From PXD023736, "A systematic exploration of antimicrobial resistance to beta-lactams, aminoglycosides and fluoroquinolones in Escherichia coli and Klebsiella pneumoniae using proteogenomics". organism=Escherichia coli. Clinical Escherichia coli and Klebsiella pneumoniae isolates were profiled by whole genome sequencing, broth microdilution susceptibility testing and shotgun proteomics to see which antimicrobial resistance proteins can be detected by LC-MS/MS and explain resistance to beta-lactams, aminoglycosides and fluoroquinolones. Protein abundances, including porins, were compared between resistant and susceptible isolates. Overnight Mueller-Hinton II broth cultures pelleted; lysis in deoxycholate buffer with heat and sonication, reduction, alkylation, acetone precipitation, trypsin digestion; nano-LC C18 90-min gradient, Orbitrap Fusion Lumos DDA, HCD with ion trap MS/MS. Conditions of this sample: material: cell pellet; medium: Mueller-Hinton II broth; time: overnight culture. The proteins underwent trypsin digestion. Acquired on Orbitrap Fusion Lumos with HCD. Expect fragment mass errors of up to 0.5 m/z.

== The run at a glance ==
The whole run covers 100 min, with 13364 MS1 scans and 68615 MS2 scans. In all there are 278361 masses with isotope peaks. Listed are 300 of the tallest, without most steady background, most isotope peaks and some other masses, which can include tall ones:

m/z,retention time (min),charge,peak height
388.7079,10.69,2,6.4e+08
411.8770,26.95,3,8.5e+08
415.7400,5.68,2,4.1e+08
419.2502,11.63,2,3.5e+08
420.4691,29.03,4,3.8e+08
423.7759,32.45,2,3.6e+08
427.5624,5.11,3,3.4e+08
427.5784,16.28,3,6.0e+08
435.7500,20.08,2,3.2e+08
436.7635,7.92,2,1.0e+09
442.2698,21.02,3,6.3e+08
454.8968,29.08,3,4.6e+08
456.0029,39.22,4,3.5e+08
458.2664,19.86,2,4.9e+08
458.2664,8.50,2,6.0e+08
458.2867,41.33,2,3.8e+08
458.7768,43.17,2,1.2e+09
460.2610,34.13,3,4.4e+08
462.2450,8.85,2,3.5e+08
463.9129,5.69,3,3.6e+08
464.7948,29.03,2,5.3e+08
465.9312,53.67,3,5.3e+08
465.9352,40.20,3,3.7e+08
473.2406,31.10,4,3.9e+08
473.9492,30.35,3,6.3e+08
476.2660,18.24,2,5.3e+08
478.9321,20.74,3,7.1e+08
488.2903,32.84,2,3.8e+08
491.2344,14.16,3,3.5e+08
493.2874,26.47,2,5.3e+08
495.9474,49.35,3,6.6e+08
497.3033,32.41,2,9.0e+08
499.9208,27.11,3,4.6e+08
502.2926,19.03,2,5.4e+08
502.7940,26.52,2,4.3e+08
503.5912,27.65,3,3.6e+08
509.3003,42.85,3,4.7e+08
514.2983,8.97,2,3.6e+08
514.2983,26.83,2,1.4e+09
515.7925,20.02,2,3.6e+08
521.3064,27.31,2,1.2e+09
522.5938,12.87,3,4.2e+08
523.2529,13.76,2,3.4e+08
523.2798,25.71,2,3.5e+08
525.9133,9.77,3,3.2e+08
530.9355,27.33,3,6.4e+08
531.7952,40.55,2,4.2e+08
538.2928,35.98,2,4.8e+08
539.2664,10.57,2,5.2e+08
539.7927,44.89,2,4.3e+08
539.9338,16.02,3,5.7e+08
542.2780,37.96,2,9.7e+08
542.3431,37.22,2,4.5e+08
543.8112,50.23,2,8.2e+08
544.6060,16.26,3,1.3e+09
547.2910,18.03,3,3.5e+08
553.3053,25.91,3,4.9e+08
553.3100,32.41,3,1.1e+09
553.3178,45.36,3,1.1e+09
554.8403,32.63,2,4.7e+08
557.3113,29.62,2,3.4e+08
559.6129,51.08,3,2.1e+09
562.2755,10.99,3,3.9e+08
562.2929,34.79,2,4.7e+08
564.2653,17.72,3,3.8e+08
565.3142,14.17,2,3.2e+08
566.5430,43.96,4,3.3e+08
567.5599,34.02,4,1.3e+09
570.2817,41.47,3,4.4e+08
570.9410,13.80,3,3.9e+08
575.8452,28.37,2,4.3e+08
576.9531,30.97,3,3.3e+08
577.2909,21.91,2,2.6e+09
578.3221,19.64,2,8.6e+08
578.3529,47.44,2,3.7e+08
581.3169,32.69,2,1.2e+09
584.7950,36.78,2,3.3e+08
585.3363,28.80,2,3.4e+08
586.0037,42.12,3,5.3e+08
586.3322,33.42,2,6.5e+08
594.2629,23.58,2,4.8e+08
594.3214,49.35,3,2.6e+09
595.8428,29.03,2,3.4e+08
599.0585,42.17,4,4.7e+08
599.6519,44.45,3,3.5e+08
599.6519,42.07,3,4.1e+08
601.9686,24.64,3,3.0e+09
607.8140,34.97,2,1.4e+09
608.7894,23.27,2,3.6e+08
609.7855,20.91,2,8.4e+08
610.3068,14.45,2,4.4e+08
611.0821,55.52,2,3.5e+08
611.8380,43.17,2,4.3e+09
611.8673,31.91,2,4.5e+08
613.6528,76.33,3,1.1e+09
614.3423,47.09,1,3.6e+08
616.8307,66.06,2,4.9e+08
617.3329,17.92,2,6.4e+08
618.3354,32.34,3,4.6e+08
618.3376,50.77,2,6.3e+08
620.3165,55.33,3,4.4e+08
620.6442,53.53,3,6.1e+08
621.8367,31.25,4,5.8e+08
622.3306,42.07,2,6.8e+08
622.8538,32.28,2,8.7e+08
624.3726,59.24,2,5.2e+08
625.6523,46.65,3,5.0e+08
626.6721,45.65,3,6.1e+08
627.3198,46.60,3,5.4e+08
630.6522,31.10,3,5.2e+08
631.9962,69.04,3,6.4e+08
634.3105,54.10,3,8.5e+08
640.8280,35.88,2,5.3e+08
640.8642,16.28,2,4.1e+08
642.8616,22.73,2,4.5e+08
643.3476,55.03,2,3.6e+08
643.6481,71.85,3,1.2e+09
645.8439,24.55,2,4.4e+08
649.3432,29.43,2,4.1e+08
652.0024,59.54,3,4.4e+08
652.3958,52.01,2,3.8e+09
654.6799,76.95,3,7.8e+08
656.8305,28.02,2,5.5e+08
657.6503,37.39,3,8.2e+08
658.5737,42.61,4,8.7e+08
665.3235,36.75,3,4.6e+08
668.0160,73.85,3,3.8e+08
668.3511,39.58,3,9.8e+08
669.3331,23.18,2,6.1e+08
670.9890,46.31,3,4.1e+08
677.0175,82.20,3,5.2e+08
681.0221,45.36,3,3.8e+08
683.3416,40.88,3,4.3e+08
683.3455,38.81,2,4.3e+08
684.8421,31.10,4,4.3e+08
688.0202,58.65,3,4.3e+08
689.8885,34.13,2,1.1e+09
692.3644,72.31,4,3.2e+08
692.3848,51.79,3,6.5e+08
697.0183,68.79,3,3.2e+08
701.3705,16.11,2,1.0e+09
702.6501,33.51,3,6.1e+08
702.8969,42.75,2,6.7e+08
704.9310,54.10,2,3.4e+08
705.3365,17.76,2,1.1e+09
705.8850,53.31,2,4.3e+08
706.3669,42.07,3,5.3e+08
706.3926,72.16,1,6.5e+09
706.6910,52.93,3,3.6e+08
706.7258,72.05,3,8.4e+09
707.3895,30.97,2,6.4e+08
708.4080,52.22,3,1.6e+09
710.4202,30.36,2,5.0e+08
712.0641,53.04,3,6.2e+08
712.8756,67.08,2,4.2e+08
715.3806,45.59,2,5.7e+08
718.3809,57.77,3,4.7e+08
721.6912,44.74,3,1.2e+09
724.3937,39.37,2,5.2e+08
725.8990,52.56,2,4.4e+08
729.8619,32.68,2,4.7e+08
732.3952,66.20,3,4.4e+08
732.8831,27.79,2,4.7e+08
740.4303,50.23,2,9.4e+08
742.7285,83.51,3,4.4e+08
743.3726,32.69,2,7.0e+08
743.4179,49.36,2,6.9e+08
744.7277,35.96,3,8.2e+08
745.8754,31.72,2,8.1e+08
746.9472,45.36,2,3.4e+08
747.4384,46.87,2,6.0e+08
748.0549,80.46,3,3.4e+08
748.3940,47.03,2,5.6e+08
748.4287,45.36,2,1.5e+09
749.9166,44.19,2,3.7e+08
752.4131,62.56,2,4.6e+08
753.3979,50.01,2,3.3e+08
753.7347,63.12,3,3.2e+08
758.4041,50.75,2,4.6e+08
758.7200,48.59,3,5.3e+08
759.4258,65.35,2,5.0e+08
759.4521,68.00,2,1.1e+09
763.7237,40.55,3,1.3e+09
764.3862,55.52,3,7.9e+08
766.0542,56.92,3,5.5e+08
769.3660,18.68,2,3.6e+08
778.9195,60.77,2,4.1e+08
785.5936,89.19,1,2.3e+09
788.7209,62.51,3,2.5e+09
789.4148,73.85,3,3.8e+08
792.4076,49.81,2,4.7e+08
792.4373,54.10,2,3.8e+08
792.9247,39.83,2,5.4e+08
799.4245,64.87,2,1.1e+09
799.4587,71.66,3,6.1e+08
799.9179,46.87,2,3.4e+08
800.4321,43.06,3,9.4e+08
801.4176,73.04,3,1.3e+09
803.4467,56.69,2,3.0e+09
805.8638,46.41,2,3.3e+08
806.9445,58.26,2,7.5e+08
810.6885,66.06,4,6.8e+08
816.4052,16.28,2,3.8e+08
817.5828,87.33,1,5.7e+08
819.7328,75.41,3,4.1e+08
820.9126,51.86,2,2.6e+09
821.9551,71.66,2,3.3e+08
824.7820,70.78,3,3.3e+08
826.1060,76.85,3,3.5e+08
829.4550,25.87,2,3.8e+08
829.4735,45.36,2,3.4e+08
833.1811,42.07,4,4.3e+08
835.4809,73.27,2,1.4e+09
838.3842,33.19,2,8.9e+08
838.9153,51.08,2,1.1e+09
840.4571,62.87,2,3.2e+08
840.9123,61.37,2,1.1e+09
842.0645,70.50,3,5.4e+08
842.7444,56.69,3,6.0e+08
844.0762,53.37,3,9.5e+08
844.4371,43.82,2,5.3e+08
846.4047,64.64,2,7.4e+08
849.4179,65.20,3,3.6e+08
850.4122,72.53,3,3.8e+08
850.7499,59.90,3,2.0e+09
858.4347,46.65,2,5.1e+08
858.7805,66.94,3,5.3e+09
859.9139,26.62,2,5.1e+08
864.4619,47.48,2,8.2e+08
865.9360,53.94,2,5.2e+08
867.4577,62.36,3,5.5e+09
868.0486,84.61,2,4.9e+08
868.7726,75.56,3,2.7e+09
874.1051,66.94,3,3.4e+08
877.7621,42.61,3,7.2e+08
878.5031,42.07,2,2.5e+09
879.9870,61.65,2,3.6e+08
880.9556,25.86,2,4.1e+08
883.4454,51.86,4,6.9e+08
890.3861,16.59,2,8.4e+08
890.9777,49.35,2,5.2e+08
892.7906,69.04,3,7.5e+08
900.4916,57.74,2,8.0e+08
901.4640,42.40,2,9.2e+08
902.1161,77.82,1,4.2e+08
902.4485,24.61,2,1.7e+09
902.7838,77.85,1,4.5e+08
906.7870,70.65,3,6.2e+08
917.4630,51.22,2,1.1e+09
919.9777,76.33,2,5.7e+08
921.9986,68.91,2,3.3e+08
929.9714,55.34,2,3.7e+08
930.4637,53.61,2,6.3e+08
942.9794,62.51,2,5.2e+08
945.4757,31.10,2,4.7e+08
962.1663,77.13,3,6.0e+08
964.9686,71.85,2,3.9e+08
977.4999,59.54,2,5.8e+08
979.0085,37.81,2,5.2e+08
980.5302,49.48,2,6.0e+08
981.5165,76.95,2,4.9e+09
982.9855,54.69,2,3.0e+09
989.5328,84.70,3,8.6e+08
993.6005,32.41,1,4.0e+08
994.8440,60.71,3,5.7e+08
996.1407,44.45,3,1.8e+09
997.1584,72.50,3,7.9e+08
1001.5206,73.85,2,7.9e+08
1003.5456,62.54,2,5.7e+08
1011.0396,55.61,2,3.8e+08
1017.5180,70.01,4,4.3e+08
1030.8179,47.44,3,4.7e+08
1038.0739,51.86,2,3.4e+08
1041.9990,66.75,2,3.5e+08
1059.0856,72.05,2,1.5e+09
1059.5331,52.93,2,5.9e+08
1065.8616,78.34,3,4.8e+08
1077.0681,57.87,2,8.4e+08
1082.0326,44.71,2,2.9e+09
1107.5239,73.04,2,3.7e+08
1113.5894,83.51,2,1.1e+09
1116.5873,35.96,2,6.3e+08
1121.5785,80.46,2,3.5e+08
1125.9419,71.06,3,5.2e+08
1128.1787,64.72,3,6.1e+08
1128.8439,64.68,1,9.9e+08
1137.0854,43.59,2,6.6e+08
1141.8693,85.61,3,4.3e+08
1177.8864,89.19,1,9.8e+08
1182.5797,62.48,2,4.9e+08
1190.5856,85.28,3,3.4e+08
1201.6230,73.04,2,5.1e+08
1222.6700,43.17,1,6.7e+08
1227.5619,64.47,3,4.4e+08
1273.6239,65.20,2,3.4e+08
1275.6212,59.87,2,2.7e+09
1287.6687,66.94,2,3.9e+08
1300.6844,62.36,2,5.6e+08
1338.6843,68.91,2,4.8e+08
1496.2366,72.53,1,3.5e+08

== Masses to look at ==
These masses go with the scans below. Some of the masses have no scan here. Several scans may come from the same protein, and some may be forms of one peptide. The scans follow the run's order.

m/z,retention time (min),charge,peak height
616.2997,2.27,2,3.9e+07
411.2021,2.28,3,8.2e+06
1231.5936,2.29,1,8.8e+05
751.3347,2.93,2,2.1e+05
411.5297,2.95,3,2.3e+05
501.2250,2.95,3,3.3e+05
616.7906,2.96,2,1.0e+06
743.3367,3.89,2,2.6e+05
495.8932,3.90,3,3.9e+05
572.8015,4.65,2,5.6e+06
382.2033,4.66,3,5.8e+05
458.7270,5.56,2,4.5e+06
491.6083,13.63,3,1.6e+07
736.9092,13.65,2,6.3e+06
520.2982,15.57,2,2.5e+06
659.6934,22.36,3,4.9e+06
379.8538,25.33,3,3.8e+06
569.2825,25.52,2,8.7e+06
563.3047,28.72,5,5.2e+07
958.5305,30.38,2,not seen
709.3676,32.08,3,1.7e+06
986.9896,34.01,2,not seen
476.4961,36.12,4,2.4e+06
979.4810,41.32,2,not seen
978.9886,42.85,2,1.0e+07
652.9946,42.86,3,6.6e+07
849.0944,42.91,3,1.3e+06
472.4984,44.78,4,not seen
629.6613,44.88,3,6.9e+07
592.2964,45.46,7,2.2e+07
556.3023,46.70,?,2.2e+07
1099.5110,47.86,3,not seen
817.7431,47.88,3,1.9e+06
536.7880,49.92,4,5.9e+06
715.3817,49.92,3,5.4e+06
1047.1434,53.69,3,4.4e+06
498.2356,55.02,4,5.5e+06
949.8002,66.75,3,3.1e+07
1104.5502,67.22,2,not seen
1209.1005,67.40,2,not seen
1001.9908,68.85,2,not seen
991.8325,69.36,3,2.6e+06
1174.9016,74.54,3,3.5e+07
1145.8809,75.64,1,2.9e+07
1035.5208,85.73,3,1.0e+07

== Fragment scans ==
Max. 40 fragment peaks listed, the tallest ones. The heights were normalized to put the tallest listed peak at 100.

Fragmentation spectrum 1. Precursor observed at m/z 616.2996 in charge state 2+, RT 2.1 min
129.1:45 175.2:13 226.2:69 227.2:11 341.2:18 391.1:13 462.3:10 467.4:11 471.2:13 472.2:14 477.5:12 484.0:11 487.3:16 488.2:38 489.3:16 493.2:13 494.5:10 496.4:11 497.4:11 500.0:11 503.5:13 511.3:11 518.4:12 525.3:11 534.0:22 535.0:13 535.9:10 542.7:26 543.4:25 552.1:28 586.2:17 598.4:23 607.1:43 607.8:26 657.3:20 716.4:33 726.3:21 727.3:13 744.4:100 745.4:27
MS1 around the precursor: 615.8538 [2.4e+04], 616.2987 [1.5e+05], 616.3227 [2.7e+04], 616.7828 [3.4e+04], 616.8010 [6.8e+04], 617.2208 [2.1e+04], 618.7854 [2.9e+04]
Peak annotations: y3 +KDE at 391.1; y4 +P at 488.2; b4 at 472.2; b5 +N at 586.2; b6 +A at 657.3; b7 +S at 744.4; y4-NH3 at 471.2; b2-H2O at 226.2; b7-H2O at 726.3; p-H2O++ at 607.1; y4 M+1 at 489.3; b7 M+1 at 745.4
Best candidate: SRVENASPKDE - confident
Protein: Integration host factor subunit alpha (ihfA, P0A6X9)

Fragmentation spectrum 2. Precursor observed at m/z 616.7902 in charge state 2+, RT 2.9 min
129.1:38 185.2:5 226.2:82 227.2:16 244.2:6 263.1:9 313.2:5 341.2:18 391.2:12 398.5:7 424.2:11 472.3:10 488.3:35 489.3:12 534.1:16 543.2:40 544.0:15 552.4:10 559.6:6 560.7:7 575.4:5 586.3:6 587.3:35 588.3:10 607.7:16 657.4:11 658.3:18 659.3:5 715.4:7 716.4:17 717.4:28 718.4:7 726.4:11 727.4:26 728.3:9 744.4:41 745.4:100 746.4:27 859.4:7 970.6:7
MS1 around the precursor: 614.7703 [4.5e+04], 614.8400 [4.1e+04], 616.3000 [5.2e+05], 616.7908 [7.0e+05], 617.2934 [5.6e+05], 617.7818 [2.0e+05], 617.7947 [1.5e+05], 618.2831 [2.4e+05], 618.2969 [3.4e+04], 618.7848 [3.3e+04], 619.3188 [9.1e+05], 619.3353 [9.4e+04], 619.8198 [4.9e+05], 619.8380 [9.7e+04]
Against scan 1, this peptide measures about 0.98 Da heavier. The peaks in common include scan 1's b4, y3 and y4.
Peak annotations: y2 +DE at 263.1; y3 +K at 391.2; y4 +P at 488.3; y5 +S at 575.4; b2 +SR at 244.2; b4 +VE at 472.3; b5 +N[Deamidated] at 587.3; b6 +A at 658.3; b7 +S at 745.4; b9 +PK at 970.6; b10++ +D at 543.2; b2-H2O at 226.2; b7-H2O at 727.4; a7 at 717.4; p-H2O++ at 607.7; y4 M+1 at 489.3; b5 M+1 at 588.3; b6 M+1 at 659.3; b7 M+1 at 746.4
Best candidate: SRVEN[Deamidated]ASPKDE - probable
Protein: Integration host factor subunit alpha (ihfA, P0A6X9)

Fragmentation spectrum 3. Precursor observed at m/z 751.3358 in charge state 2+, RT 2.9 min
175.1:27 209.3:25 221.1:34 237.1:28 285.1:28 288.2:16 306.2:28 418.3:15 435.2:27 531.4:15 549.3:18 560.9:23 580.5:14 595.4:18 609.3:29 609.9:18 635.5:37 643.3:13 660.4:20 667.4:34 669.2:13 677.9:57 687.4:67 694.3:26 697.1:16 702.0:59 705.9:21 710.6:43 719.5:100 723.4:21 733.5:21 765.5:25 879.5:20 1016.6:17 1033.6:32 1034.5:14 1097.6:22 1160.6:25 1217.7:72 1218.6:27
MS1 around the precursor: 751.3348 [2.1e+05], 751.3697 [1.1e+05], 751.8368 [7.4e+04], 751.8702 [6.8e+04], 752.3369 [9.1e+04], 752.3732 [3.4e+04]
Peak annotations: y1 +R at 175.1; y3 +PY at 435.2; y6 +STA at 694.3; y7 +A at 765.5; y8 +N at 879.5; y9 +H at 1016.6; y11 +GS at 1160.6; y12 +G at 1217.7; y12++ at 609.3; y13++ +H at 677.9; b2 +M[Oxidation]H at 285.1; y3-NH3 at 418.3; a6 at 595.4; y12 M+1 at 1218.6
Best candidate: M[Oxidation]HGGSHNASTAPYR - confident
Protein: Protease 3 (ptrA, Q8X6M8)

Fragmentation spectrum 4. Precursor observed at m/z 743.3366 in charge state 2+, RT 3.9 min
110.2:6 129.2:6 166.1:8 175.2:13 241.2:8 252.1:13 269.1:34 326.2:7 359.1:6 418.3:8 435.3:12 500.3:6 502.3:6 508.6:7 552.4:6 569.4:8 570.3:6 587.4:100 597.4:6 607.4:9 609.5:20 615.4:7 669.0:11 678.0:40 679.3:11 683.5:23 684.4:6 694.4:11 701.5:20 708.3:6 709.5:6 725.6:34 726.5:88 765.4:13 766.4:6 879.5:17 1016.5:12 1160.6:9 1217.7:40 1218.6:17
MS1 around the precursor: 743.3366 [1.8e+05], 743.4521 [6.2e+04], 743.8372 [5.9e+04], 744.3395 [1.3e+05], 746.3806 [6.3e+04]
Compared with scan 3, the neutral mass is about 16.00 Da lighter. Shared peaks include that scan's y6, y7, y8, y9, y11, y12, y12++ and y13++. Moved by the same mass: that scan's b2 to 269.1.
Peak annotations: y1 +R at 175.2; y3 +PY at 435.3; y5 +TA at 607.4; y6 +S at 694.4; y7 +A at 765.4; y8 +N at 879.5; y9 +H at 1016.5; y10++ +S at 552.4; y11 +G at 1160.6; y12 +G at 1217.7; y12++ at 609.5; y13++ +H at 678.0; b2 +MH at 269.1; b3 +G at 326.2; y3-NH3 at 418.3; y13-H2O++ at 669.0; b2-NH3 at 252.1; a2 at 241.2; imm(H) at 110.2; y7 M+1 at 766.4; y12 M+1 at 1218.6
Best candidate: MHGGSHNASTAPYR - confident
Protein: Protease 3 (ptrA, Q8X6M8)

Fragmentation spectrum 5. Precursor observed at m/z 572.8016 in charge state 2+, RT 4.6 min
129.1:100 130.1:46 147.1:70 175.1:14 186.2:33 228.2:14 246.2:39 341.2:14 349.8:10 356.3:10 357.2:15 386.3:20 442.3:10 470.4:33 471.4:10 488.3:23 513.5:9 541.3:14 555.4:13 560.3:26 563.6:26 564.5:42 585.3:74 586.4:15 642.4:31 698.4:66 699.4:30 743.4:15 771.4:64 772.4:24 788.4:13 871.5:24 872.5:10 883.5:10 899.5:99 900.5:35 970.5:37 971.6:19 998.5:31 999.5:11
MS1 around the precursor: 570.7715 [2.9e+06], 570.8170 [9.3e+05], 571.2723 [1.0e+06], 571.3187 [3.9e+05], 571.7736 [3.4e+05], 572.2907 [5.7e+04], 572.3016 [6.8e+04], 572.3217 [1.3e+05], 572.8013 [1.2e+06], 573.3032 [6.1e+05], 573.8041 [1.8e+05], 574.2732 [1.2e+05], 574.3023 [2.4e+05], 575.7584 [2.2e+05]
Peak annotations: y1 +K at 147.1; y2 +V at 246.2; y5 +GEQ at 560.3; b2 +RA at 228.2; b3 +L at 341.2; b4 +E at 470.4; b5 +N[Deamidated] at 585.3; b6 +G at 642.4; b7 +E at 771.4; b7++ at 386.3; b8 +Q at 899.5; b9 +V at 998.5; y3-H2O at 356.3; y3-NH3 at 357.2; a1 at 129.1; a4 at 442.3; a7 at 743.4; p-H2O++ at 563.6; b4 M+1 at 471.4; b5 M+1 at 586.4; b7 M+1 at 772.4; b8 M+1 at 900.5; b9 M+1 at 999.5
Best candidate: RALEN[Deamidated]GEQVK - confident
Protein: Integration host factor subunit alpha (ihfA, P0A6X9)

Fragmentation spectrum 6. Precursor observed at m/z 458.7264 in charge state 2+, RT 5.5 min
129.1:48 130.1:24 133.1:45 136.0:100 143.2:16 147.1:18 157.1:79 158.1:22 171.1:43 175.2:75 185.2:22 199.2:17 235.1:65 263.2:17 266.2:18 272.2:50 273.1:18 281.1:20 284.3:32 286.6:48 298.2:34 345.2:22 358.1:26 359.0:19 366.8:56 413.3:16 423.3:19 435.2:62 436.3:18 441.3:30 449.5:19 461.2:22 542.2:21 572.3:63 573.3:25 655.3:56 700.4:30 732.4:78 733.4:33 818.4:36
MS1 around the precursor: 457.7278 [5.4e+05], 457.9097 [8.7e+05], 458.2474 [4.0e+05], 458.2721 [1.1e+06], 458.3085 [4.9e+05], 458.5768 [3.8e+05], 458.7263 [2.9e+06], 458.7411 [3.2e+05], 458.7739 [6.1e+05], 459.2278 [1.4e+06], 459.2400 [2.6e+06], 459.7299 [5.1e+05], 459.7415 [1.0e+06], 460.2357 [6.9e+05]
Peak annotations: y1 +R at 175.2; y2 +P at 272.2; y3 +Y at 435.2; y4 +H at 572.3; y5 +C[Carbamidomethyl] at 732.4; y5++ at 366.8; y6++ +L at 423.3; b2 +AL at 185.2; b3 +C[Carbamidomethyl] at 345.2; a2 or y1-H2O at 157.1; imm(Y) at 136.0; y3 M+1 at 436.3; y4 M+1 at 573.3; y5 M+1 at 733.4
Best candidate: ALC[Carbamidomethyl]HYPR - confident
Protein: Protein YiiM (yiiM, P32157)

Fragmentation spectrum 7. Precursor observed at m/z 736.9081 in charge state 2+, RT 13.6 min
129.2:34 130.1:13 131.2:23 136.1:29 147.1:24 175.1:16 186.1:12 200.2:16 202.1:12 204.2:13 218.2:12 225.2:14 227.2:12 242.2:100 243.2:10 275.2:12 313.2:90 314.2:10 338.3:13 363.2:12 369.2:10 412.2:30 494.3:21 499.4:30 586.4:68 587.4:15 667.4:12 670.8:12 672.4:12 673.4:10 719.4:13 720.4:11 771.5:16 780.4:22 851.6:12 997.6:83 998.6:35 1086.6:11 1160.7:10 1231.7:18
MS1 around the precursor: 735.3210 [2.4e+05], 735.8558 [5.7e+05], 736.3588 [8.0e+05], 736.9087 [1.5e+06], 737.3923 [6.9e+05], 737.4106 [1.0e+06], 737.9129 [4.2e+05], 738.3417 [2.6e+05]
Peak annotations: y1 +K at 147.1; y2 +A at 218.2; y6 at 586.4; y8 +GK at 771.5; y10 +PE at 997.6; y10++ at 499.4; y11 +Y at 1160.7; y12 +A at 1231.7; b2 +IQ at 242.2; b3 +A at 313.2; y1-H2O at 129.2; y2-H2O at 200.2; b2-NH3 at 225.2; imm(Y) at 136.1; y6 M+1 at 587.4; y10 M+1 at 998.6
Best candidate: IQAYPEGKPSAIAK - confident
Protein: Protein YiiM (yiiM, P32157)

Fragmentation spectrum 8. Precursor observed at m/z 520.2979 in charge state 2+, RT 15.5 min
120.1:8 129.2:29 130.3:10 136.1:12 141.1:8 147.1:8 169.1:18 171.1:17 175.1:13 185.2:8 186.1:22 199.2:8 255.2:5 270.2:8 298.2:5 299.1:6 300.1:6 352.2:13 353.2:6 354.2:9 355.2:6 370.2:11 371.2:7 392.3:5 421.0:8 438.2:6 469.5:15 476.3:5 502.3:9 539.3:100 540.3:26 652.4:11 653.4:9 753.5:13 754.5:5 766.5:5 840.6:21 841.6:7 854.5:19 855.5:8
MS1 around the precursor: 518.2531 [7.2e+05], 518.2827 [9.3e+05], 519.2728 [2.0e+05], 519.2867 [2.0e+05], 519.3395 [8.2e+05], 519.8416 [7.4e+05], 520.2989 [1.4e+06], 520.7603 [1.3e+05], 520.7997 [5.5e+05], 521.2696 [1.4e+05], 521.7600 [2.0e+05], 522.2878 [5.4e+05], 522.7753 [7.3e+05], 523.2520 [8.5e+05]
Peak annotations: y1 +R at 175.1; y5 at 539.3; y6 +I at 652.4; y7 +T at 753.5; y8 +T at 854.5; b2 +GQ at 186.1; b8 at 766.5; y3-NH3 at 354.2; b2-NH3 at 169.1; b4-H2O at 370.2; b3-NH3 or y5++ at 270.2; y5 M+1 at 540.3; y7 M+1 at 754.5; y8 M+1 at 855.5
Best candidate: GQTTIPAPVR - confident
Protein: Antitoxin PrlF (prlF, P15373)

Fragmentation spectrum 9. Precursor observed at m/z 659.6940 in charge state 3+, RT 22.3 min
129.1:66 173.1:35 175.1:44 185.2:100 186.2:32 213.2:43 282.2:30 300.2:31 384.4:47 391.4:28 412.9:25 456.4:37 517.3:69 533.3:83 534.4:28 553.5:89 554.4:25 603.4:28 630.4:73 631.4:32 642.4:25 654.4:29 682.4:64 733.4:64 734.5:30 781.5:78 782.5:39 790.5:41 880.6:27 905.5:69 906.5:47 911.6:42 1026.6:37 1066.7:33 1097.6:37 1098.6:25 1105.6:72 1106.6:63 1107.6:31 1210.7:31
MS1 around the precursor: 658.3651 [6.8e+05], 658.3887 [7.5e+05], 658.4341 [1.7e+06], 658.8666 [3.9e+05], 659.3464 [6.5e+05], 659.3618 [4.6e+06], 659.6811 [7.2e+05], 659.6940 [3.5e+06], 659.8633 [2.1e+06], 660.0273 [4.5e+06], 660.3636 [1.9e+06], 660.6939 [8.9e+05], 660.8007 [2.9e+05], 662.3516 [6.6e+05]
Peak annotations: y1 +R at 175.1; y4 +TQL at 517.3; y5 +L at 630.4; y6++ +H at 384.4; y7++ +G at 412.9; y8 +S at 911.6; y8++ at 456.4; y9 +D at 1026.6; y10 +A at 1097.6; b7 at 682.4; b8++ +V at 391.4; b9 +V at 880.6; b11 +AD at 1066.7; b13 +SG at 1210.7; b8 or b16++ at 781.5; y5 M+1 at 631.4; y10 M+1 at 1098.6
Best candidate: GNARPSVVVADSGHLTQLR - confident
Protein: Lipopolysaccharide export system permease protein LptF (lptF, P0AFA0)

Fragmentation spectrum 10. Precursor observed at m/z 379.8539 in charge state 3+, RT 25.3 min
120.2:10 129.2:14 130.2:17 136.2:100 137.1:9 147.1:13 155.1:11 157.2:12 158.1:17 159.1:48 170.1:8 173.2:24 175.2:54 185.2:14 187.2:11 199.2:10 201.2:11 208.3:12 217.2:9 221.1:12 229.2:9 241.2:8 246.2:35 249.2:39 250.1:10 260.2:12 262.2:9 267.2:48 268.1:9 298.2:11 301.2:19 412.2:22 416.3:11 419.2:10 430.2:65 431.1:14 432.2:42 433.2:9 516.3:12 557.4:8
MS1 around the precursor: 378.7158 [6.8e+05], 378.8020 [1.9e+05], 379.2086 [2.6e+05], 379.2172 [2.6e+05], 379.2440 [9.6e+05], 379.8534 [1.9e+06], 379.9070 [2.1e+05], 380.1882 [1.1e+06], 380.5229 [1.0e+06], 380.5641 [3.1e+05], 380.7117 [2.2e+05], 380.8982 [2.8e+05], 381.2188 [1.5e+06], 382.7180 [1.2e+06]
Peak annotations: y1 +R at 175.2; y2 +A at 246.2; y3 +W at 432.2; y4++ +Y at 298.2; b2 +EH at 267.2; b3 +Y at 430.2; y1-H2O at 157.2; y1-NH3 at 158.1; y2-NH3 at 229.2; b2-H2O at 249.2; b3-H2O at 412.2; imm(Y) at 136.2; imm(W) at 159.1; b3 M+1 at 431.1; y3 M+1 at 433.2
Best candidate: EHYLYWAR - confident
Protein: Protein YiiM (yiiM, P32157)

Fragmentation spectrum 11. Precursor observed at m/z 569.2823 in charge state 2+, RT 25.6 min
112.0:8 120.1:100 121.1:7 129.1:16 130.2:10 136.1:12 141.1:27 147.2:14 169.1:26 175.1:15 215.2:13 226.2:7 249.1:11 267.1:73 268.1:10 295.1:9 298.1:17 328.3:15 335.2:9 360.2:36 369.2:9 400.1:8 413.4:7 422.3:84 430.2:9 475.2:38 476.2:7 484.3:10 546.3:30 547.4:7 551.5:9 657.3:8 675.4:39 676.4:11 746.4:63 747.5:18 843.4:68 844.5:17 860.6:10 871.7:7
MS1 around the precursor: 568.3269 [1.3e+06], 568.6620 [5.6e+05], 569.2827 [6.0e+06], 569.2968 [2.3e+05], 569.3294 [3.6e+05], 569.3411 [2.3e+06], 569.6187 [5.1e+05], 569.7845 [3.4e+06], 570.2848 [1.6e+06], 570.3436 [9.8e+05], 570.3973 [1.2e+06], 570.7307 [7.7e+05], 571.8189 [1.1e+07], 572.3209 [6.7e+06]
The same neutral mass as scan 10, in a different charge state and at about the same time. Shared peaks include that scan's b2, b3, y1 and y4++.
Peak annotations: y1 +R at 175.1; y4++ +YWA at 298.1; y6 +YL at 871.7; b2 +EH at 267.1; b3 +Y at 430.2; b2-H2O at 249.1; imm(Y) at 136.1
Best candidate: EHYLYWAR - likely
Protein: Protein YiiM (yiiM, P32157), if the peptide is right

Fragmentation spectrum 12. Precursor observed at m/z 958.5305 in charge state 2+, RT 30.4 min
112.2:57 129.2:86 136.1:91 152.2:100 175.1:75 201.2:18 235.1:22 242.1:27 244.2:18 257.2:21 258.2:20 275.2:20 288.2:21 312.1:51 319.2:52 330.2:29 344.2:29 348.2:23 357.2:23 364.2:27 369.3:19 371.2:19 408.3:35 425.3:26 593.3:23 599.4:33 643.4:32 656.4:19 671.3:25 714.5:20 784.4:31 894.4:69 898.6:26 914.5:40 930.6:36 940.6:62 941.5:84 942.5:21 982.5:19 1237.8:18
Peak annotations: y2 +KK at 275.2; y9 at 930.6; b3 +VEK at 357.2; y1-H2O at 129.2; y2-H2O at 257.2; a2 at 201.2; a6 at 656.4
Best candidate: VEKITLNMGVGEAIADKK - possible
Protein: Large ribosomal subunit protein uL5 (rplE, P62401), if the peptide is right

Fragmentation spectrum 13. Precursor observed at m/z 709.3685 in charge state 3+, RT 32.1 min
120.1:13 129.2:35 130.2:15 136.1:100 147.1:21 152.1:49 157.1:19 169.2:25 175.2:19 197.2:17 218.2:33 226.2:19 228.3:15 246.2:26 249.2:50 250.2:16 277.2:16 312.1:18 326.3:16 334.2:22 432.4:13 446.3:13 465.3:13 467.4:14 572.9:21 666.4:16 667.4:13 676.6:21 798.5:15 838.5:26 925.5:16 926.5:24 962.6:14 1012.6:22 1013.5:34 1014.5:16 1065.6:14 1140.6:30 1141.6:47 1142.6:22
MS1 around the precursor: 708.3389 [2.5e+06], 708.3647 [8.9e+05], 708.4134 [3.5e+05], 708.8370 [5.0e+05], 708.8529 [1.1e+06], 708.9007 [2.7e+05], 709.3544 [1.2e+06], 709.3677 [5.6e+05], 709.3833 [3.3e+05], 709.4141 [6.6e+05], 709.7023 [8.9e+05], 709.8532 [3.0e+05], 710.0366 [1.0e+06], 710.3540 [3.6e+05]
Peak annotations: y1 +K at 147.1; y2 +A at 218.2; y7 at 838.5; y9 +NI at 1065.6; b2 +VP at 197.2; b8++ at 446.3; b9 +A at 962.6; y1-H2O at 129.2; a2 at 169.2; imm(Y) at 136.1
Best candidate: VPVEHTLDAVNIADRYDAK - confident
Protein: Protease 3 (ptrA, Q8X6M8)

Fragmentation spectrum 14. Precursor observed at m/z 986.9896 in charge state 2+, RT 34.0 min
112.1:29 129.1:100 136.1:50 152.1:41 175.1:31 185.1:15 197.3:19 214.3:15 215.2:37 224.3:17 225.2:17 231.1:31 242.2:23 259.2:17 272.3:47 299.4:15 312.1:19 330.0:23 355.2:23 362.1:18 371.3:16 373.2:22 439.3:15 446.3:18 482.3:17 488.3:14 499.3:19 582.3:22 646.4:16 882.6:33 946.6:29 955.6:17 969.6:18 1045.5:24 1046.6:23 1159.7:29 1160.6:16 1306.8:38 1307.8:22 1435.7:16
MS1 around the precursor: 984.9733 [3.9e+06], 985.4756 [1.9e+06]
Peak annotations: y1 +R at 175.1; y2 +P at 272.3; y3 +V at 371.3; y4 +Q at 499.3; y5 +M[Oxidation] at 646.4; y8 +NSV at 946.6; b2 +KL at 242.2; b3 +M at 373.2; y4-NH3 at 482.3; b2-H2O at 224.3; b3-H2O at 355.2; a2 at 214.3; a4 at 446.3; imm(Y) at 136.1
Best candidate: KLMTEFNYNSVM[Oxidation]QVPR - confident
Protein: Large ribosomal subunit protein uL5 (rplE, P62401)

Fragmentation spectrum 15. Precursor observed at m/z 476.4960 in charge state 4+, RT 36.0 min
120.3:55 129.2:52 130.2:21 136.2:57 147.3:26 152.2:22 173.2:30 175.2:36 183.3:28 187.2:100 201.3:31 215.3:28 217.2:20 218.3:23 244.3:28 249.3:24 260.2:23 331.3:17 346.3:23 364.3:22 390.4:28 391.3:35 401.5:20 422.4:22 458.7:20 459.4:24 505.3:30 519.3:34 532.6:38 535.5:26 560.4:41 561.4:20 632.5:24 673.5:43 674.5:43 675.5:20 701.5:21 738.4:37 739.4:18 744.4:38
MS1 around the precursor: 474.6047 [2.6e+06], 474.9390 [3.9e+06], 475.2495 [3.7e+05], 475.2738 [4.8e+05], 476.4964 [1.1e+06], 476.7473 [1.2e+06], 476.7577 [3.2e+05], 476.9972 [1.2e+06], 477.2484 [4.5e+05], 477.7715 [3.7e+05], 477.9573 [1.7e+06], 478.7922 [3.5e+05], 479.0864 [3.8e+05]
Peak annotations: y1 +R at 175.2; y2++ +K at 152.2; y3 +S at 390.4; y5 +GL at 560.4; y6 +L at 673.5; y7++ +K at 401.5; y9++ +FD at 532.6; y13+++ at 519.3; b2 +AE at 201.3; b4++ +M[Oxidation]S at 218.3; a2 at 173.2; imm(F) at 120.3; imm(Y) at 136.2; y5 M+1 at 561.4
Best candidate: AEM[Oxidation]SEYLFDKLGLSKR - confident
Protein: Integration host factor subunit alpha (ihfA, P0A6X9)

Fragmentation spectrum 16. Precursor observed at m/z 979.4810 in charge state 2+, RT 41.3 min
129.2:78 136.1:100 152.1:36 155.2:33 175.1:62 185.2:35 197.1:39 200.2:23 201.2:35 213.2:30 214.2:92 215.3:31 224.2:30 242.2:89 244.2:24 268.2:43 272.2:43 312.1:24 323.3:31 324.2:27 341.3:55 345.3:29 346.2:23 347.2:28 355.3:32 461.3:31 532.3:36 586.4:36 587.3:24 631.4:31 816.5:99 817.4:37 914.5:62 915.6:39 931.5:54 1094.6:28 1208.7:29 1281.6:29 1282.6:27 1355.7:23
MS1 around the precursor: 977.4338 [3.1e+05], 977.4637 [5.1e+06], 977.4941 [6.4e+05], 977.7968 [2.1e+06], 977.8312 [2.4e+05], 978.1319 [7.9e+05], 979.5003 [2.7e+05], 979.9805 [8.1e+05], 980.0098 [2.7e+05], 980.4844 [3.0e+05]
Against scan 14, this peptide measures about 15.02 Da lighter. Recurring here: that scan's b2, y1 and y2. Shifted by that mass: scan 14's y5 to 631.4, y8 to 931.5.
Peak annotations: y1 +R at 175.1; y2 +P at 272.2; y5 +MQ[Deamidated]V at 631.4; y8 +NSV at 931.5; y9 +Y at 1094.6; y10 +N at 1208.7; y11 +F at 1355.7; b2 +KL at 242.2; b2-H2O at 224.2; b3-H2O at 355.3; b5-NH3 at 586.4; a2 at 214.2; a3 at 345.3; imm(Y) at 136.1
Best candidate: KLMTEFNYNSVMQ[Deamidated]VPR - possible or KLMTEFNYN[Deamidated]SVMQVPR - unlikely
Protein: Large ribosomal subunit protein uL5 (rplE, P62401)

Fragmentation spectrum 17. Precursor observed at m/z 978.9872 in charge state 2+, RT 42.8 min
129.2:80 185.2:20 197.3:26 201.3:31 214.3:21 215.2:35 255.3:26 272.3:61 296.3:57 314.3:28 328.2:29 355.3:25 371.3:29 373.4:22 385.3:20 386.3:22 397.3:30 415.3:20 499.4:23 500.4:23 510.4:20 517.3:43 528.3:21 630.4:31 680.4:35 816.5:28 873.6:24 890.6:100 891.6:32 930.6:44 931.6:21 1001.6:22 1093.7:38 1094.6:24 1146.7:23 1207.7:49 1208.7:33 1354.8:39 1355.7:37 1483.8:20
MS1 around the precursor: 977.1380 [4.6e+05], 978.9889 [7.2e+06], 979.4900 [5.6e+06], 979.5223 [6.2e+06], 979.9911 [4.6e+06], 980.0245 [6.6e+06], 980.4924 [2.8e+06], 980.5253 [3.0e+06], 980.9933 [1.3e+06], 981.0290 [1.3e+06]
Relative to scan 14, this peptide measures about 16.00 Da lighter. The peaks in common include that scan's b3, y2, y3 and y4. Moved by the same mass: scan 14's y5 to 630.4, y8 to 930.6.
Peak annotations: y2 +PR at 272.3; y3 +V at 371.3; y4 +Q at 499.4; y5 +M at 630.4; y7 +SV at 816.5; y8 +N at 930.6; y9 +Y at 1093.7; y10 +N at 1207.7; y11 +F at 1354.8; y12 +E at 1483.8; b3 +KLM at 373.4; y2-NH3 at 255.3; b3-H2O at 355.3; a2 at 214.3; y8 M+1 at 931.6; y9 M+1 at 1094.6; y10 M+1 at 1208.7; y11 M+1 at 1355.7
Best candidate: KLMTEFNYNSVMQVPR - confident
Protein: Large ribosomal subunit protein uL5 (rplE, P62401)

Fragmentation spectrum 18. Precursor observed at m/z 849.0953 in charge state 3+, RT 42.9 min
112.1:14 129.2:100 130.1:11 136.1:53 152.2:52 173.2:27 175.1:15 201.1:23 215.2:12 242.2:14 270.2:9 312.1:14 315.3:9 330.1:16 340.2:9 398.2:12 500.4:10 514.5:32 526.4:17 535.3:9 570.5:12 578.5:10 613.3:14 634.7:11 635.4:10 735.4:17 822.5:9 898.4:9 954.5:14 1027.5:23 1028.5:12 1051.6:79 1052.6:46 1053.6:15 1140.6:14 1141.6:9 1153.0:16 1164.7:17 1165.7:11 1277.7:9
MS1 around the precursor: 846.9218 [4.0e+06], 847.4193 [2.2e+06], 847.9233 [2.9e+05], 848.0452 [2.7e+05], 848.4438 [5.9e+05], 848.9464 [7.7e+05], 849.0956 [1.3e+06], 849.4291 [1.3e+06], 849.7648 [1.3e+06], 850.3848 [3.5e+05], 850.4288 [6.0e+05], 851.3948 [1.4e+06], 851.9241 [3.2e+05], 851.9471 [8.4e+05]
Peak annotations: y1 +R at 175.1; y4 +FMC[Carbamidomethyl] at 613.3; y8 at 954.5; y9 +P at 1051.6; y9++ at 526.4; y10 +L at 1164.7; y11 +I at 1277.7; y20++ at 1153.0; b2 +LK at 242.2; b10++ at 570.5; b11++ +E at 634.7; y6-H2O or b8-NH3 at 822.5; imm(Y) at 136.1; y9 M+1 at 1052.6; y10 M+1 at 1165.7
Best candidate: LKPGQDSIHYEILPGGQVFMC[Carbamidomethyl]R - probable
Protein: Antitoxin PrlF (prlF, P15373)

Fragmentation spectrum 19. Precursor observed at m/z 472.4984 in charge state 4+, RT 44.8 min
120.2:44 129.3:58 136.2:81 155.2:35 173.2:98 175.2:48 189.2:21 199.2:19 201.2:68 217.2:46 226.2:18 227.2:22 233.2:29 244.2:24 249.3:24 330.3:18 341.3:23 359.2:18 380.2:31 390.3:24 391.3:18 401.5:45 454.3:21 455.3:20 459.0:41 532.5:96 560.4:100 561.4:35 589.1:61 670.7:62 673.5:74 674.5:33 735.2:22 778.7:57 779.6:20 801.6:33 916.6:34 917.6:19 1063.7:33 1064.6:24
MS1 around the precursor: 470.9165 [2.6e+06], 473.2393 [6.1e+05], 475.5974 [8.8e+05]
Relative to scan 15, the neutral mass is about 15.99 Da lighter. The peaks in common include that scan's b2, y1, y3, y5, y6, y7++ and y9++.
Peak annotations: y1 +R at 175.2; y3 +SK at 390.3; y5 +GL at 560.4; y6 +L at 673.5; y7 +K at 801.6; y7++ at 401.5; y8 +D at 916.6; y8++ at 459.0; y9 +F at 1063.7; y9++ at 532.5; y10++ +L at 589.1; y11++ +Y at 670.7; y12++ +E at 735.2; y13++ +S at 778.7; b2 +AE at 201.2; a2 at 173.2; imm(F) at 120.2; imm(Y) at 136.2; y5 M+1 at 561.4; y6 M+1 at 674.5; y8 M+1 at 917.6; y9 M+1 at 1064.6
Best candidate: AEMSEYLFDKLGLSKR - confident
Protein: Integration host factor subunit alpha (ihfA, P0A6X9)

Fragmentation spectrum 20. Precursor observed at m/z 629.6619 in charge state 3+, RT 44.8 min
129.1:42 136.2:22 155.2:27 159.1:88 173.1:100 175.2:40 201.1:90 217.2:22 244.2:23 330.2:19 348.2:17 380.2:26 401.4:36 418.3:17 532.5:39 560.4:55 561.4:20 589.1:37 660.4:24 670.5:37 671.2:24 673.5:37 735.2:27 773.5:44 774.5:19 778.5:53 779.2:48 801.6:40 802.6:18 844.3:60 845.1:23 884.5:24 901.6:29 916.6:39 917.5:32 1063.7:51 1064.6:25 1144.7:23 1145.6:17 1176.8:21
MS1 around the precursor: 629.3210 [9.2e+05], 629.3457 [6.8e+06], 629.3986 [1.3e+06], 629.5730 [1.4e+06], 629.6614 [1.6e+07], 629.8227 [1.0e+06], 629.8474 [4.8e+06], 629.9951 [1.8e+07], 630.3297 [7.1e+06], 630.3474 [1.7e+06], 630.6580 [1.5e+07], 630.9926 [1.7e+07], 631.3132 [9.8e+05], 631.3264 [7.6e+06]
The same neutral mass as scan 19, at another charge and at about the same time. Shared peaks include scan 19's y7++, y8, y9, y9++, y10++, y11++, y12++ and y13++.
Peak annotations: y1 +R at 175.2; y5 at 560.4; y6 +L at 673.5; y7 +K at 801.6; y7++ at 401.4; y8 +D at 916.6; y9 +F at 1063.7; y9++ at 532.5; y10 +L at 1176.8; y10++ at 589.1; y11++ +Y at 670.5; y12++ +E at 735.2; y13++ +S at 778.5; y14++ +M at 844.3; b2 +AE at 201.1; a2 at 173.1; imm(Y) at 136.2; y5 M+1 at 561.4; y7 M+1 at 802.6; y9 M+1 at 1064.6
Best candidate: AEMSEYLFDKLGLSKR - confident
Protein: Integration host factor subunit alpha (ihfA, P0A6X9)

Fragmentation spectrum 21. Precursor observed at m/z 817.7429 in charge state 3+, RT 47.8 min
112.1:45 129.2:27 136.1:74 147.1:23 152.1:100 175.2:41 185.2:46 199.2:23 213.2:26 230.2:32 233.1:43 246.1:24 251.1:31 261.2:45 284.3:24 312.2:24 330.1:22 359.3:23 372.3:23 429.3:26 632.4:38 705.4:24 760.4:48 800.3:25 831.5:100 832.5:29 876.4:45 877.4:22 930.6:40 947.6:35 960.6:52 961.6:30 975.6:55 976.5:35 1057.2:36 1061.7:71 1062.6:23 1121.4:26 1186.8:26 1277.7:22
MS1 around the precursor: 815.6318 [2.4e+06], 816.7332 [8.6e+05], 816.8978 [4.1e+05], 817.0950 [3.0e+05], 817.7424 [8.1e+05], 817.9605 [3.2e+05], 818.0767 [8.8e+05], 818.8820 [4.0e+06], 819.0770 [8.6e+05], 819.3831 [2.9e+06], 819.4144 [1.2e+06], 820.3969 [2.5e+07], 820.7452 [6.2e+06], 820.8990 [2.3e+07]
Peak annotations: y1 +R at 175.2; y2 +A at 246.1; y3 +L at 359.3; y6 +ATT at 632.4; y7 +Q at 760.4; y8 +A at 831.5; y9 +E at 960.6; y10 +T at 1061.7; b4 at 372.3; b8 at 876.4; b9 +V at 975.6; b3-NH3 at 199.2; a9 at 947.6; y8 M+1 at 832.5; b8 M+1 at 877.4; y9 M+1 at 961.6; b9 M+1 at 976.5; y10 M+1 at 1062.6
Best candidate: SGARPEFMVIGNMTEAQATTLAR - confident
Protein: Protease 3 (ptrA, Q8X6M8)

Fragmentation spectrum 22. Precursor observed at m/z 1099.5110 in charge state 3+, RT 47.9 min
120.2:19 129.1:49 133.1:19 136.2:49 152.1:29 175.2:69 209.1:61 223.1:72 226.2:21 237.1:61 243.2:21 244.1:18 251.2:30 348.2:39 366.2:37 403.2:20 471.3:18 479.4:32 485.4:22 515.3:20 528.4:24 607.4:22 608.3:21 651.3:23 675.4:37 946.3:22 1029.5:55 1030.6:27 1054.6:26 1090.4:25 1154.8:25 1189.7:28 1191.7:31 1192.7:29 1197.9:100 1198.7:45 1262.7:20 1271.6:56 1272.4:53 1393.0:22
Peak annotations: y1 +R at 175.2; y2++ +K at 152.1; y4 +PA at 471.3; y5 +G at 528.4; y6 +F at 675.4; y7++ +E at 403.2; y10 +PGA at 1029.5; y10++ at 515.3; y11 +C[Carbamidomethyl] at 1189.7; y17++ at 946.3; y22++ at 1197.9; y23++ +F at 1271.6; b2 +SY at 251.2; a2 at 223.1; imm(F) at 120.2; imm(Y) at 136.2; y10 M+1 at 1030.6
Best candidate: SYTC[Carbamidomethyl]NQFSLSSERPMIGFC[Carbamidomethyl]PGAEFGPAKR picked at isotope +2 - probable
Protein: Lipopolysaccharide heptosyltransferase 2 (waaF, P37692)

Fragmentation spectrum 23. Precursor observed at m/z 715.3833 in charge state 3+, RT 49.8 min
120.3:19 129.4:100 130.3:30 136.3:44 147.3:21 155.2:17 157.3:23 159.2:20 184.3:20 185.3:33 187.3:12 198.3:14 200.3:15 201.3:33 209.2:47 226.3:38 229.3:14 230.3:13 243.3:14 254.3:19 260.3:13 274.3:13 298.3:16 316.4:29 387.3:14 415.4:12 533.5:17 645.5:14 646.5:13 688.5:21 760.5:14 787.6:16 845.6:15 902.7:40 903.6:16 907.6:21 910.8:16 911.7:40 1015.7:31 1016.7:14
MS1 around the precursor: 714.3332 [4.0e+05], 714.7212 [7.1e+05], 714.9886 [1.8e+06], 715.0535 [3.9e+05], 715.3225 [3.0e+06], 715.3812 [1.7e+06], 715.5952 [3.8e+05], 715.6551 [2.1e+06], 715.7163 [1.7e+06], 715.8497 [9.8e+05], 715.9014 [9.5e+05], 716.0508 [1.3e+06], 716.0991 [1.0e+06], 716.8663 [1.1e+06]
Peak annotations: y1 +K at 147.3; y6 at 645.5; y7 +D at 760.5; y8 +F at 907.6; b2 +AL at 185.3; b5++ +TKA at 243.3; y1-H2O at 129.4; y4-NH3 at 387.3; a2 at 157.3; imm(F) at 120.3; imm(Y) at 136.3
Best candidate: ALTKAEMSEYLFDKLGLSK - probable
Protein: Integration host factor subunit alpha (ihfA, P0A6X9)

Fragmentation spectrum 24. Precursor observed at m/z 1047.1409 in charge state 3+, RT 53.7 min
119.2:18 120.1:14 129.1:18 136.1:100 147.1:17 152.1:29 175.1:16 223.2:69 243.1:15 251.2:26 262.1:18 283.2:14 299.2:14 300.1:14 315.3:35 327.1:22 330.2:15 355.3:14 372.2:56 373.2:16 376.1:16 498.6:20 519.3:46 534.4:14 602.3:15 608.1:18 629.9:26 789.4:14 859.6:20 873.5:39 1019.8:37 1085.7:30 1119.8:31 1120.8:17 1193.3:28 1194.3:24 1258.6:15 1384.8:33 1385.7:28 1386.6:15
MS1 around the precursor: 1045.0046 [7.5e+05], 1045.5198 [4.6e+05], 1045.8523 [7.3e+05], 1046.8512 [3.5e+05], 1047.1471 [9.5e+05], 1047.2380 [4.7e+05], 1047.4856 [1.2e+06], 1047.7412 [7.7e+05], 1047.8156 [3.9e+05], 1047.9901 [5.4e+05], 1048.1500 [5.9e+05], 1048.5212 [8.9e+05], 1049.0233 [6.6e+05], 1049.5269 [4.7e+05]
Peak annotations: y1 +K at 147.1; y3 +PA at 315.3; y4 +G at 372.2; y5 +F at 519.3; y9 at 873.5; y19++ at 1019.8; y21++ +SL at 1119.8; y22++ +F at 1193.3; b2 +SY at 251.2; y1-H2O at 129.1; y4-NH3 at 355.3; b11-NH3 at 1258.6; a2 at 223.2; imm(F) at 120.1; imm(Y) at 136.1; y4 M+1 at 373.2
Best candidate: SYTC[Carbamidomethyl]NQFSLSSERPMIGFC[Carbamidomethyl]PGAEFGPAK picked at isotope +1 - unlikely or SYTC[Carbamidomethyl]N[Deamidated]QFSLSSERPMIGFC[Carbamidomethyl]PGAEFGPAK - unlikely
Protein: Lipopolysaccharide heptosyltransferase 2 (waaF, P37692), if the peptide is right

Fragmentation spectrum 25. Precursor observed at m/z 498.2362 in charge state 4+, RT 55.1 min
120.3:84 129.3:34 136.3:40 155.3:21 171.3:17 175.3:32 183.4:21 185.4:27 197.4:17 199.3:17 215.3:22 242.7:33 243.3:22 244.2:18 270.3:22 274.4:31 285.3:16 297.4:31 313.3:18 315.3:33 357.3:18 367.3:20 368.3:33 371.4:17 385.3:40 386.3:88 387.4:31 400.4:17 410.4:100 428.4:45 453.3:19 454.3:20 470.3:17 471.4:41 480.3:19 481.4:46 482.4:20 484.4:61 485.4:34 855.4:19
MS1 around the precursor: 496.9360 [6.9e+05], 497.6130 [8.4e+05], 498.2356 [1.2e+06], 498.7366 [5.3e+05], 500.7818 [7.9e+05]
Peak annotations: nothing assigned
Best candidate: no reliable match

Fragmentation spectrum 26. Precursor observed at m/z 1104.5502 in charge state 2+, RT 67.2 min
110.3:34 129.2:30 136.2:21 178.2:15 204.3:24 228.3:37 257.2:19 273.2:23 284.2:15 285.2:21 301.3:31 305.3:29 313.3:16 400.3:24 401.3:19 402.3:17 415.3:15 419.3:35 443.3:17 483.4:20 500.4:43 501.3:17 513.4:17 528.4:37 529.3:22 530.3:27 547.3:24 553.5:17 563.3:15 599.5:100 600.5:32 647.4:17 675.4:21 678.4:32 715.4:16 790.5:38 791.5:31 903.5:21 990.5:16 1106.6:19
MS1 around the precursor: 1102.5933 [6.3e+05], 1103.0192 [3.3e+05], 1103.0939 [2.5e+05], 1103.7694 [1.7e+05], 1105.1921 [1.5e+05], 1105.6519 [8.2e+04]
Peak annotations: y2 +GK at 204.3; y3 +T at 305.3; y4 +N at 419.3; y5 +Q at 547.3; y6 +M at 678.4; b2 +LN at 228.3; b4 +YH at 528.4; b5 +F at 675.4; b6 +D at 790.5; b7 +I at 903.5; b9++ +SD at 553.5; y1-H2O at 129.2; y5-NH3 at 530.3; a4 at 500.4; a5 at 647.4; b8 or y9 at 990.5; imm(H) at 110.3; imm(Y) at 136.2
Best candidate: LNYHFDISDIAQLMQNTGK - probable
Protein: Protein YiiM (yiiM, P32157)

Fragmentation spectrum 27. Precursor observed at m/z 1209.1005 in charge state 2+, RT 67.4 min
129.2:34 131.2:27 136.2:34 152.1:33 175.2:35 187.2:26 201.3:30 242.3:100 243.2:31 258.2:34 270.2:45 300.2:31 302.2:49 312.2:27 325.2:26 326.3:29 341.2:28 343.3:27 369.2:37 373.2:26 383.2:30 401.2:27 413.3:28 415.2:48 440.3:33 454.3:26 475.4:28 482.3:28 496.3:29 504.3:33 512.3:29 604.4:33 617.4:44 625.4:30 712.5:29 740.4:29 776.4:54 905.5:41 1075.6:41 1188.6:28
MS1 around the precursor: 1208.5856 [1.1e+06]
Peak annotations: y4 at 475.4; y5 +E at 604.4; y7 +GD at 776.4; y8 +E at 905.5; y10 +GL at 1075.6; y11 +L at 1188.6; b2 +IQ at 242.3; b3 +V at 341.2; y1-H2O at 129.2; y2-H2O at 258.2; b5-NH3 at 496.3; b6-NH3 at 625.4
Best candidate: IQVDGELMLTELGLEGDEQAEK - probable
Protein: Protein YiiM (yiiM, P32157)

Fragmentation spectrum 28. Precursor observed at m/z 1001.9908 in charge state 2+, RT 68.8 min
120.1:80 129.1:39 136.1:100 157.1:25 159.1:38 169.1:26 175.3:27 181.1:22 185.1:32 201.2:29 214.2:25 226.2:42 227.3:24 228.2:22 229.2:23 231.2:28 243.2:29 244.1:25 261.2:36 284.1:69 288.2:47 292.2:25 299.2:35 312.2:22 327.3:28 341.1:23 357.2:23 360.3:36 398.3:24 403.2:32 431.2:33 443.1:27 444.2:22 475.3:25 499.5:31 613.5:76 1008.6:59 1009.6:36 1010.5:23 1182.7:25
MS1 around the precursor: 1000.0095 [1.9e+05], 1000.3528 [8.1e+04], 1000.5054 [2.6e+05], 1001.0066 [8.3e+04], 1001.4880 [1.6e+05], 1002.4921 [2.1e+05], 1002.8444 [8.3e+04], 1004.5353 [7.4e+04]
Peak annotations: nothing assigned
Best candidate: no confident match

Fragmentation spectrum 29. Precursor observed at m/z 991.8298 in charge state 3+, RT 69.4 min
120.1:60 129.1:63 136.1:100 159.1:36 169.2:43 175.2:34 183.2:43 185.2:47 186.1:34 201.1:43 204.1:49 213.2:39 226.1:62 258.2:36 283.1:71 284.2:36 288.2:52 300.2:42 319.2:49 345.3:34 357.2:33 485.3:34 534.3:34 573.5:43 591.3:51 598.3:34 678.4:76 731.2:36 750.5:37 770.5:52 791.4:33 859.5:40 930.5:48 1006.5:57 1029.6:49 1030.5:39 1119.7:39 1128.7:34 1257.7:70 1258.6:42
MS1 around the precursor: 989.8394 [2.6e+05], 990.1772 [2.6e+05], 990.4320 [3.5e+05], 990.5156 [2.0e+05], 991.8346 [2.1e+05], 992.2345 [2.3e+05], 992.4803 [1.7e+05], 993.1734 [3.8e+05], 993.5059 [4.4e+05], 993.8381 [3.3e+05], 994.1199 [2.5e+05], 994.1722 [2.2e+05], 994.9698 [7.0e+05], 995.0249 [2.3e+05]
Peak annotations: y2 +GK at 204.1; y3 +N[Deamidated] at 319.2; y5 +SQ at 534.3; y6 +G at 591.3; y7 +S at 678.4; y8 +I at 791.4; y10 +SQ at 1006.5; y11 +L at 1119.7; b2 +LA at 185.2; b3 +D at 300.2; b6 +FFH at 731.2; b8 +QA at 930.5; b9 +V at 1029.6; b10 +V at 1128.7; b11 +E at 1257.7; b14++ +PQG at 770.5; y1-H2O at 129.1; imm(F) at 120.1; b9 M+1 at 1030.5; b11 M+1 at 1258.6
Best candidate: LADFFHQAVVEPQGMAILSQISGSQN[Deamidated]GK - confident
Protein: Protease 3 (ptrA, Q8X6M8)

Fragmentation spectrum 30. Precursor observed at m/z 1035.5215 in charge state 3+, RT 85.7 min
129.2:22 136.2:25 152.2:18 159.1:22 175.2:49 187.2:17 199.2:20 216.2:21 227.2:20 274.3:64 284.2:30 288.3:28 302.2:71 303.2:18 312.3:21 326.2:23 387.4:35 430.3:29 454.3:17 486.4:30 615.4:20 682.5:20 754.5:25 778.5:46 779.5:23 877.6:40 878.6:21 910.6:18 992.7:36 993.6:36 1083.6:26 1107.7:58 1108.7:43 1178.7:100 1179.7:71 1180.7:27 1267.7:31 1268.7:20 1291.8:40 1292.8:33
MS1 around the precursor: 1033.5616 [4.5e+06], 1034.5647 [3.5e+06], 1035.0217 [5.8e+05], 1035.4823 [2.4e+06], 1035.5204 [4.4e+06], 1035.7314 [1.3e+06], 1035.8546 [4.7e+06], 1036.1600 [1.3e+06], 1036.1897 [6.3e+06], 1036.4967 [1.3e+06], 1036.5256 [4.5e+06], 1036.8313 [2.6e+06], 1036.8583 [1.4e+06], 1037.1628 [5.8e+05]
Peak annotations: y1 +R at 175.2; y2 +L at 288.3; y3 +V at 387.4; y4 +V at 486.4; y5 +E at 615.4; y6 +Y at 778.5; y7 +V at 877.6; y8 +D at 992.7; y9 +D at 1107.7; y10 +A at 1178.7; y11 +L at 1291.8; b2 +DW at 302.2; b3 +Q at 430.3; b2-H2O at 284.2; a2 at 274.3; a9 at 1083.6; imm(Y) at 136.2; imm(W) at 159.1; y6 M+1 at 779.5; y7 M+1 at 878.6; y9 M+1 at 1108.7; y10 M+1 at 1179.7; y11 M+1 at 1292.8
Best candidate: DWQPEVKLDLDTASSQLADDVYEVVLR - confident
Protein: Protein-export protein SecB (secB, P0AG88)

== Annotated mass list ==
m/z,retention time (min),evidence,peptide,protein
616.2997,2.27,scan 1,SRVENASPKDE,ihfA
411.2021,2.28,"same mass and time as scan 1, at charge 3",SRVENASPKDE,ihfA
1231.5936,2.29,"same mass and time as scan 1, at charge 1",SRVENASPKDE,ihfA
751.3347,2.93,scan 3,M[Oxidation]HGGSHNASTAPYR,ptrA
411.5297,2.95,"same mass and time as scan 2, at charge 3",SRVEN[Deamidated]ASPKDE,ihfA
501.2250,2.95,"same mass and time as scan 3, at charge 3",M[Oxidation]HGGSHNASTAPYR,ptrA
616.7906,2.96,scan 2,SRVEN[Deamidated]ASPKDE,ihfA
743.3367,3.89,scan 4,MHGGSHNASTAPYR,ptrA
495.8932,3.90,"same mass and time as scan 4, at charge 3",MHGGSHNASTAPYR,ptrA
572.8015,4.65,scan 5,RALEN[Deamidated]GEQVK,ihfA
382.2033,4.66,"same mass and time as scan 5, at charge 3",RALEN[Deamidated]GEQVK,ihfA
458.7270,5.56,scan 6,ALC[Carbamidomethyl]HYPR,yiiM
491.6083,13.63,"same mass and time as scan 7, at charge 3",IQAYPEGKPSAIAK,yiiM
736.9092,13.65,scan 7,IQAYPEGKPSAIAK,yiiM
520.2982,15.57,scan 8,GQTTIPAPVR,prlF
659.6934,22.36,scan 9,GNARPSVVVADSGHLTQLR,lptF
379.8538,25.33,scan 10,EHYLYWAR,yiiM
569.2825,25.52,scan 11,EHYLYWAR (uncertain),"yiiM, if the peptide is right"
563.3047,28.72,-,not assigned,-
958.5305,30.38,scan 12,VEKITLNMGVGEAIADKK (uncertain),"rplE, if the peptide is right"
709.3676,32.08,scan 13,VPVEHTLDAVNIADRYDAK,ptrA
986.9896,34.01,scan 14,KLMTEFNYNSVM[Oxidation]QVPR,rplE
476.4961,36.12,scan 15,AEM[Oxidation]SEYLFDKLGLSKR,ihfA
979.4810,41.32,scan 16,KLMTEFNYNSVMQ[Deamidated]VPR (site uncertain),rplE
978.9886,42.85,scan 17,KLMTEFNYNSVMQVPR,rplE
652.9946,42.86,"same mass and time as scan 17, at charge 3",KLMTEFNYNSVMQVPR,rplE
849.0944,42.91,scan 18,LKPGQDSIHYEILPGGQVFMC[Carbamidomethyl]R,prlF
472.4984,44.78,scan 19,AEMSEYLFDKLGLSKR,ihfA
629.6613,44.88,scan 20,AEMSEYLFDKLGLSKR,ihfA
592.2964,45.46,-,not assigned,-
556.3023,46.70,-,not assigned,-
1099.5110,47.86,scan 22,SYTC[Carbamidomethyl]NQFSLSSERPMIGFC[Carbamidomethyl]PGAEFGPAKR picked at isotope +2,waaF
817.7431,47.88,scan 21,SGARPEFMVIGNMTEAQATTLAR,ptrA
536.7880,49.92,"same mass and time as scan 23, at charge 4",ALTKAEMSEYLFDKLGLSK,ihfA
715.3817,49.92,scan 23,ALTKAEMSEYLFDKLGLSK,ihfA
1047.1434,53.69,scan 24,SYTC[Carbamidomethyl]NQFSLSSERPMIGFC[Carbamidomethyl]PGAEFGPAK picked at isotope +1 (only a guess),"waaF, if the peptide is right"
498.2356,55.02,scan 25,not assigned,-
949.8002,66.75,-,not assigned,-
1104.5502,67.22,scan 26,LNYHFDISDIAQLMQNTGK,yiiM
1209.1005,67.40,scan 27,IQVDGELMLTELGLEGDEQAEK,yiiM
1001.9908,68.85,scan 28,not assigned,-
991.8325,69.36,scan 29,LADFFHQAVVEPQGMAILSQISGSQN[Deamidated]GK,ptrA
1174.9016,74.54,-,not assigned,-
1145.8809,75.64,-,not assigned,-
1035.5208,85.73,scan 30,DWQPEVKLDLDTASSQLADDVYEVVLR,secB

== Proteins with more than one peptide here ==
- Scans 1, 2, 5, 15, 19, 20 and 23: 4 peptides of Integration host factor subunit alpha (ihfA, P0A6X9). These scans cover residues 2-21, 36-45 and 89-99 of its 99 residues.
- Scans 3, 4, 13, 21 and 29: 4 peptides of Protease 3 (ptrA, Q8X6M8). These scans cover residues 113-126, 422-440, 696-718 and 905-932 of its 962 residues.
- Scans 6, 7, 10, 26 and 27: 5 peptides of Protein YiiM (yiiM, P32157). These scans cover residues 12-47, 56-70 and 123-141 of its 224 residues. Scan 11 may belong here too.
- Scans 8 and 18: 2 peptides of Antitoxin PrlF (prlF, P15373). These scans cover residues 21-30 and 35-56 of its 111 residues.